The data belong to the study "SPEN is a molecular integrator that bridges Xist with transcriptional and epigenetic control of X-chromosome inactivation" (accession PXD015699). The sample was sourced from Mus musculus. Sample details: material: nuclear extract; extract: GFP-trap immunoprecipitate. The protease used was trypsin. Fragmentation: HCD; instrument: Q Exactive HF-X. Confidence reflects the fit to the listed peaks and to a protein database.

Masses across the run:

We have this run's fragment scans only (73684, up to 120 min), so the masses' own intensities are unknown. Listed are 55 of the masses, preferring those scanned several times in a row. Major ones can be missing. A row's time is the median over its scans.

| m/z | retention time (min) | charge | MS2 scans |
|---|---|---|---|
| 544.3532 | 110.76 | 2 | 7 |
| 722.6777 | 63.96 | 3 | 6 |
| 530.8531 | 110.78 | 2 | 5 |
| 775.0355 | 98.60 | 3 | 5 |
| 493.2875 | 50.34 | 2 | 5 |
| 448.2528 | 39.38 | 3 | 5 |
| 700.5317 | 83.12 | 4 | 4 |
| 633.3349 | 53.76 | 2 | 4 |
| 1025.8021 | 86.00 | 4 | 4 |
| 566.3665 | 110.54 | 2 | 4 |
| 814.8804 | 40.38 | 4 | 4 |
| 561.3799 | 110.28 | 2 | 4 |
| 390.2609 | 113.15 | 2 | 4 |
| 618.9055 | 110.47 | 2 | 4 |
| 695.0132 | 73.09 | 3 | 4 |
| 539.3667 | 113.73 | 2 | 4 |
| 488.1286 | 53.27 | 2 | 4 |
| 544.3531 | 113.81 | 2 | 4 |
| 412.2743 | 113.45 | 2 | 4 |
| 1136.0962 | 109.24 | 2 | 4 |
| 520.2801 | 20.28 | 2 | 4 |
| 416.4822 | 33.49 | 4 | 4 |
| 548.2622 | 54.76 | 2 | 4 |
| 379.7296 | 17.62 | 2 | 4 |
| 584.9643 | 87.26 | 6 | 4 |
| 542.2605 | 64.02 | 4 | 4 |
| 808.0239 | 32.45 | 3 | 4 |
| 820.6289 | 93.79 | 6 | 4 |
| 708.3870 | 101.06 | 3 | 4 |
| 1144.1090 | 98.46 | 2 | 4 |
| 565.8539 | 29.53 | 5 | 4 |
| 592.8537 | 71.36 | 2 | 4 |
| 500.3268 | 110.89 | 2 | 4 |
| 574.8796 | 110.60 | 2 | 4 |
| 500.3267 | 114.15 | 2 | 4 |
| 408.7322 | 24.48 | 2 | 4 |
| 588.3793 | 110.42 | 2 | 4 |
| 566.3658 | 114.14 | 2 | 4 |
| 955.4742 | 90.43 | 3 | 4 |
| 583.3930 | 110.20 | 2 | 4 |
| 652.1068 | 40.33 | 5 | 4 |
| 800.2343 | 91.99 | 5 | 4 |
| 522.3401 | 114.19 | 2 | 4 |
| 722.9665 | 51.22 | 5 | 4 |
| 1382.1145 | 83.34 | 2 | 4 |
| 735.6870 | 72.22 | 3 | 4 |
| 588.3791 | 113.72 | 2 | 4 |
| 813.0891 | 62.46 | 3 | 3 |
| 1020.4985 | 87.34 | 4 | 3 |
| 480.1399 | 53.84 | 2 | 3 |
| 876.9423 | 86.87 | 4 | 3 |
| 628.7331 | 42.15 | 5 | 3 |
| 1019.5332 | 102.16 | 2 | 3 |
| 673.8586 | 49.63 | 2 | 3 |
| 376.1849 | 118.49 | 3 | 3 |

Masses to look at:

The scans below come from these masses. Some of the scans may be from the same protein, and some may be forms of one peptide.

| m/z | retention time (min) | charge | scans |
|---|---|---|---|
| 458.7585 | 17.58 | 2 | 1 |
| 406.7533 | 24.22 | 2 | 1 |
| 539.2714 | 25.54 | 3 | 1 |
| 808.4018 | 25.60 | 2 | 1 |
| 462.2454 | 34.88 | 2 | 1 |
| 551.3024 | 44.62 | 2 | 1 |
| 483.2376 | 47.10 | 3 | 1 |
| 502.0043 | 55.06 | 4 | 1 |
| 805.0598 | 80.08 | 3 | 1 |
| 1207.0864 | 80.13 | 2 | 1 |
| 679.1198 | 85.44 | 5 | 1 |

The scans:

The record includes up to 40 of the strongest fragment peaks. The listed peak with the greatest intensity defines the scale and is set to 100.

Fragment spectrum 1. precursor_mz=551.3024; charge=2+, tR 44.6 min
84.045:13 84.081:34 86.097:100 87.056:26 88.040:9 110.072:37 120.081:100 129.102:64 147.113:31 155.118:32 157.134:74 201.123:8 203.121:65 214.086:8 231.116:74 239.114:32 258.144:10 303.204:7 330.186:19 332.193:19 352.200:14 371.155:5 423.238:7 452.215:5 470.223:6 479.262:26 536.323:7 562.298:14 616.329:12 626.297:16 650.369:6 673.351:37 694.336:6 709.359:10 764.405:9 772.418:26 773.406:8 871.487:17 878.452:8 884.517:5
Fragment assignments:
K-NH3 immonium 84.081
D immonium 88.040
y1-H2O+ 129.102
y1+ 147.113
a2+ 203.121
b2+ 231.116
y3+ 303.204
b3+ 330.186
internal GPTD 371.155
internal PTDVG 470.223
y6+ 616.329
y7+ 673.351
y8+ 772.418
y9+ 871.487
Candidates, best first:
1. VMVVGPTDVGK (99%)
Source protein: Polyribonucleotide 5'-hydroxyl-kinase Clp1 (Clp1, Q99LI9)

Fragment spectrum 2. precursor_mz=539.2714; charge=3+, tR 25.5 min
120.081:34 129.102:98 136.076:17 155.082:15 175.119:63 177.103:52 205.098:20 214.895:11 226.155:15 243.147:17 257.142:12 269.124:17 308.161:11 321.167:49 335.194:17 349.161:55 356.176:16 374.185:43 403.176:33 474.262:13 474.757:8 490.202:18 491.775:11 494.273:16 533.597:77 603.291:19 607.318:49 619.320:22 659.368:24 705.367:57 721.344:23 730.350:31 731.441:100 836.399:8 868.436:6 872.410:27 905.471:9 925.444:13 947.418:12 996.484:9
Fragment assignments:
y1+ 175.119
y5++ 257.142
y6++ 335.194
b3+ 403.176
b4+ 490.202
prec-NH3+++ 533.597
b5+ 603.291
y12++ 607.318
b14++ 721.344
y14++ 730.350
y9-NH3+ 925.444
b9+ 947.418
y10-NH3+ 996.484
Candidates, best first:
1. RMDSIAGSERPGPSR (99%)
Source protein: 17S U2 SnRNP complex component HTATSF1 (Htatsf1, Q8BGC0)

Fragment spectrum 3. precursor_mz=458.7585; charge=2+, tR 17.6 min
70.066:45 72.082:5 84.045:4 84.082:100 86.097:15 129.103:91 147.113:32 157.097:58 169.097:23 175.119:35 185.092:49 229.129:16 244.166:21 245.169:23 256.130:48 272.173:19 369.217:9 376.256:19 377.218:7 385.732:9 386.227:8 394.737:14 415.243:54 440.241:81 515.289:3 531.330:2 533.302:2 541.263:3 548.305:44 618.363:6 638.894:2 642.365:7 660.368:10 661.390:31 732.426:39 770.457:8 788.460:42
Fragment assignments:
P immonium 70.066
K-NH3 immonium 84.082
L/I immonium 86.097
y1-H2O+ 129.103
y1+ 147.113
a2+ 157.097
internal PA 169.097
b2+ 185.092
b3+ 256.130
b4+ 369.217
y3+ 376.256
y8++ 415.243
b6+ 541.263
y5+ 548.305
y6+ 661.390
y7+ 732.426
Candidates, best first:
1. SPALGDTKK (99%)
Source protein: DNA mismatch repair protein Msh6 (Msh6, P54276)

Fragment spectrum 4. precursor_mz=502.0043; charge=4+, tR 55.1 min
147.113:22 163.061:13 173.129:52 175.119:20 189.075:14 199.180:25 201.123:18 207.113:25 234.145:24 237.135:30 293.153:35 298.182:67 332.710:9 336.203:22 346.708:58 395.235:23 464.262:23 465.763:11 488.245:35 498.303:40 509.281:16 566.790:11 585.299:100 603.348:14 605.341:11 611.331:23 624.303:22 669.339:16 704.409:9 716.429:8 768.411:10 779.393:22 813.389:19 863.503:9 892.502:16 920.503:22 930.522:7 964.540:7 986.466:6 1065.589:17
Fragment assignments:
y1+ 147.113
y2+ 234.145
b2+ 237.135
b3+ 336.203
b4+ 464.262
y8++ 465.763
y9++ 509.281
y10++ 566.790
b5+ 611.331
y11++ 624.303
y8+ 930.522
Candidates, best first:
1. VHVQFFDDSPTRGWVSK (99%)
Source protein: DNA mismatch repair protein Msh6 (Msh6, P54276)
Probable co-eluting peptide: DIRLPPPMPPSER (3+), giving y1+ 175.119, y4+ 488.245, b4+ 498.303, y5+ 585.299, y7+ 813.389, b8+ 920.503

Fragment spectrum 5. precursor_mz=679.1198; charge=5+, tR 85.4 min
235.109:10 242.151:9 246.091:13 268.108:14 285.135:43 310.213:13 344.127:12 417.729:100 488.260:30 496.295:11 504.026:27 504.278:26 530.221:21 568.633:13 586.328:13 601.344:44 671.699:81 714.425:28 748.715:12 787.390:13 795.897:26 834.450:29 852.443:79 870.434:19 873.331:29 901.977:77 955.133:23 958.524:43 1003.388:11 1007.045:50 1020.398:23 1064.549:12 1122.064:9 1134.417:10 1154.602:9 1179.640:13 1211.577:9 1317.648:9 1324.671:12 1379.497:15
Fragment assignments:
b2+ 246.091
internal FH 285.135
internal PLV 310.213
internal PMD 344.127
y7++ 417.729
b4+ 530.221
y14+++ 568.633
y17+++ 671.699
y13-NH3++ 787.390
y13++ 795.897
y7+ 834.450
y14++ 852.443
b7+ 873.331
y15++ 901.977
y16++ 958.524
b8-NH3+ 1003.388
y17++ 1007.045
b8+ 1020.398
y18++ 1064.549
y19++ 1122.064
y22++ 1317.648
b11+ 1379.497
Candidates, best first:
1. NMFHPMDFEDDPLVLNEIREDLRVECSK (90%)
Source protein: 17S U2 SnRNP complex component HTATSF1 (Htatsf1, Q8BGC0)

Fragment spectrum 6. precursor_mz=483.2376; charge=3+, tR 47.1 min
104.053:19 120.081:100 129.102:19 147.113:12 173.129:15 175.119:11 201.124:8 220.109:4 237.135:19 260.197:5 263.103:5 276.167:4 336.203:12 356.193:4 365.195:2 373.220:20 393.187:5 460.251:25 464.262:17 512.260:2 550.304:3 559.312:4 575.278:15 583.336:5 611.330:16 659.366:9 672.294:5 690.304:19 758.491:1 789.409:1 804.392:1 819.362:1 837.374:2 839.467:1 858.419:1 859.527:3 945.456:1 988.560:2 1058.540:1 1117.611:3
Relative to scan 4, this peptide measures about 557.30 Da lighter. The peaks in common include scan 4's b2+, b3+, b4+ and b5+. Moved by the same mass: scan 4's y8+ to 373.220 (y3+ here).
Fragment assignments:
F immonium 120.081
y1+ 175.119
b2+ 237.135
internal FD 263.103
y2+ 276.167
b3+ 336.203
y3-NH3+ 356.193
internal HVQ 365.195
y3+ 373.220
y4+ 460.251
b4+ 464.262
internal HVQF 512.260
y5+ 575.278
a5+ 583.336
b5+ 611.330
y6-H2O+ 672.294
y6+ 690.304
y7-H2O+ 819.362
y7+ 837.374
Candidates, best first:
1. VHVQFFDDSPTR (99%)
Source protein: DNA mismatch repair protein Msh6 (Msh6, P54276)

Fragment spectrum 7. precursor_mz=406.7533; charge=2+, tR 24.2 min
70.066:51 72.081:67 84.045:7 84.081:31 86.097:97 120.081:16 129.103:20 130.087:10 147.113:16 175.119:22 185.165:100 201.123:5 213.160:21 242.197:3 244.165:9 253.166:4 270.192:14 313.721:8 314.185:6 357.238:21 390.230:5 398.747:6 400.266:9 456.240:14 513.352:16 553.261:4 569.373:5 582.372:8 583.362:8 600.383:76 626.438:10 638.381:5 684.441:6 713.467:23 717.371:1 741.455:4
Fragment assignments:
P immonium 70.066
K-NH3 immonium 84.081
L/I immonium 86.097
y1-H2O+ 129.103
y1-NH3+ 130.087
y1+ 147.113
y2+ 244.165
y5++ 313.721
y3+ 400.266
y4+ 513.352
y5+ 626.438
y6+ 741.455
Candidates, best first:
1. ADLIRPK (99%)
Source protein: Enhancer of polycomb homolog 1 (Epc1, Q8C9X6)

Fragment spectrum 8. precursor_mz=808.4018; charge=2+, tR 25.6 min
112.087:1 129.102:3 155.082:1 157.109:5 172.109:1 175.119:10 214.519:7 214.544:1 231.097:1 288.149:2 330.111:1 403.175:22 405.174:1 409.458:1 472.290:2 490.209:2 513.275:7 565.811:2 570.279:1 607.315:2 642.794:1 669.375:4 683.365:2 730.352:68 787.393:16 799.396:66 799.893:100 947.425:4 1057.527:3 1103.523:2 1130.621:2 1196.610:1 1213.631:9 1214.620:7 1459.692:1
The same neutral mass as scan 2, at another charge and at about the same time. The peaks in common include that scan's b3+, b4+, b9+, y1+, y12++ and y14++.
Fragment assignments:
R-NH3 immonium 112.087
internal PG 155.082
y1-H2O+ 157.109
y1+ 175.119
b2+ 288.149
b3+ 403.175
b4+ 490.209
y5+ 513.275
y12++ 607.315
y6+ 669.375
y14++ 730.352
prec-H2O++ 799.396
prec-NH3++ 799.893
b9+ 947.425
b10+ 1103.523
y12-NH3+ 1196.610
y12+ 1213.631
y14+ 1459.692
Candidates, best first:
1. RMDSIAGSERPGPSR (99%)
Source protein: 17S U2 SnRNP complex component HTATSF1 (Htatsf1, Q8BGC0)

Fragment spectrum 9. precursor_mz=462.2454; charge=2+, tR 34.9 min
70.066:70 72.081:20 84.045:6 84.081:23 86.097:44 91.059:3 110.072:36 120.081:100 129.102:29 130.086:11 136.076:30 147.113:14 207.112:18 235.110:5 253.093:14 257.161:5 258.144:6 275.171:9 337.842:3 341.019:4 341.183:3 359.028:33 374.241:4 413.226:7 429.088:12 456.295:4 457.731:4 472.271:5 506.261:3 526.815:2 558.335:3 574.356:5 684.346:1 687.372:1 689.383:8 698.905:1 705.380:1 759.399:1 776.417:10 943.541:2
Fragment assignments:
V immonium 72.081
Q-NH3 immonium 84.045
K-NH3 immonium 84.081
L/I immonium 86.097
F immonium 120.081
y1-H2O+ 129.102
y1-NH3+ 130.086
y1+ 147.113
a2+ 207.112
b2+ 235.110
y2-H2O+ 257.161
y2-NH3+ 258.144
y2+ 275.171
y3+ 374.241
y5+ 574.356
y6+ 689.383
y7+ 776.417
Candidates, best first:
1. FSDSLVQK (99%)
Source protein: DNA mismatch repair protein Msh6 (Msh6, P54276)

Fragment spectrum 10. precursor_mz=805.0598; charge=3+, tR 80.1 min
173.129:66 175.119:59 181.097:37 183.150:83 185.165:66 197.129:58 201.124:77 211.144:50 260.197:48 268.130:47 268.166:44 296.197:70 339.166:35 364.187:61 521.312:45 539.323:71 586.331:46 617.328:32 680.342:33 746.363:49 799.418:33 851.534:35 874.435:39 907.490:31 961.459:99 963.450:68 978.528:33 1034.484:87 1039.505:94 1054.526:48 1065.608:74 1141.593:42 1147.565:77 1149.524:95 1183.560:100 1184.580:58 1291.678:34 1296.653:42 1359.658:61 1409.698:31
Fragment assignments:
y2+ 260.197
internal PLG 268.166
b6-H2O+ 521.312
b6+ 539.323
y5+ 617.328
y12++ 680.342
y6+ 746.363
y7+ 874.435
y8+ 961.459
b11+ 1054.526
y10+ 1149.524
y12+ 1359.658
Candidates, best first:
1. VGAPTIPDSCLPLGMSQEDNQLK (90%)
Source protein: Polyribonucleotide 5'-hydroxyl-kinase Clp1 (Clp1, Q99LI9)

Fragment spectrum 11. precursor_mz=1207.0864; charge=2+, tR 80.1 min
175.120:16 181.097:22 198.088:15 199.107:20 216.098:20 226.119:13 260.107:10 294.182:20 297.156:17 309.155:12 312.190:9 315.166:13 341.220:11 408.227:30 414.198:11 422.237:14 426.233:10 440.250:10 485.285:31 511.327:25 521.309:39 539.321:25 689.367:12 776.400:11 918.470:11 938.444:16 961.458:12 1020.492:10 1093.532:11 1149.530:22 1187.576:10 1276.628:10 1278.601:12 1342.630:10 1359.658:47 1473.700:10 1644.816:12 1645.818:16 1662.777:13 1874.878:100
The same neutral mass as scan 10, in a different charge state and at about the same time. The peaks in common include scan 10's b6+, y8+, y10+ and y12+.
Fragment assignments:
internal PT-H2O 181.097
internal SQ-H2O 198.088
internal PT 199.107
internal SQ 216.098
internal GAP 226.119
internal PTI-H2O 294.182
internal PTI 312.190
b5-H2O+ 408.227
b5+ 426.233
a6+ 511.327
b6-H2O+ 521.309
b6+ 539.321
y8+ 961.458
y20++ 1093.532
y10+ 1149.530
y12-NH3+ 1342.630
y12+ 1359.658
y15+ 1662.777
y17+ 1874.878
Candidates, best first:
1. VGAPTIPDSCLPLGMSQEDNQLK (90%)
Source protein: Polyribonucleotide 5'-hydroxyl-kinase Clp1 (Clp1, Q99LI9)

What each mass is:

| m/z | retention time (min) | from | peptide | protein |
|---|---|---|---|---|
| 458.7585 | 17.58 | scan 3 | SPALGDTKK | Msh6 |
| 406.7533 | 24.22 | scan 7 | ADLIRPK | Epc1 |
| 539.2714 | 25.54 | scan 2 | RMDSIAGSERPGPSR | Htatsf1 |
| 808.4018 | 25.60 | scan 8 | RMDSIAGSERPGPSR | Htatsf1 |
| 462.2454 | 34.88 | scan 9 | FSDSLVQK | Msh6 |
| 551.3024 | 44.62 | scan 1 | VMVVGPTDVGK | Clp1 |
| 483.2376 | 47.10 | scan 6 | VHVQFFDDSPTR | Msh6 |
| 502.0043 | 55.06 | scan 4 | VHVQFFDDSPTRGWVSK | Msh6 |
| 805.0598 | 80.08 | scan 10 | VGAPTIPDSCLPLGMSQEDNQLK | Clp1 |
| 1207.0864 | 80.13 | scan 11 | VGAPTIPDSCLPLGMSQEDNQLK | Clp1 |
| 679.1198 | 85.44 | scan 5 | NMFHPMDFEDDPLVLNEIREDLRVECSK | Htatsf1 |

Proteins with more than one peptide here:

- Scans 1, 10 and 11: 2 peptides of Polyribonucleotide 5'-hydroxyl-kinase Clp1 (Clp1, Q99LI9). These scans cover residues 117-127 and 329-351 of its 425 residues.
- Scans 2, 5 and 8: 2 peptides of 17S U2 SnRNP complex component HTATSF1 (Htatsf1, Q8BGC0). These scans cover residues 271-298 and 385-399 of its 757 residues.
- Scans 3, 4, 6 and 9: 4 peptides of DNA mismatch repair protein Msh6 (Msh6, P54276). These scans cover residues 14-22, 129-145 and 468-475 of its 1358 residues.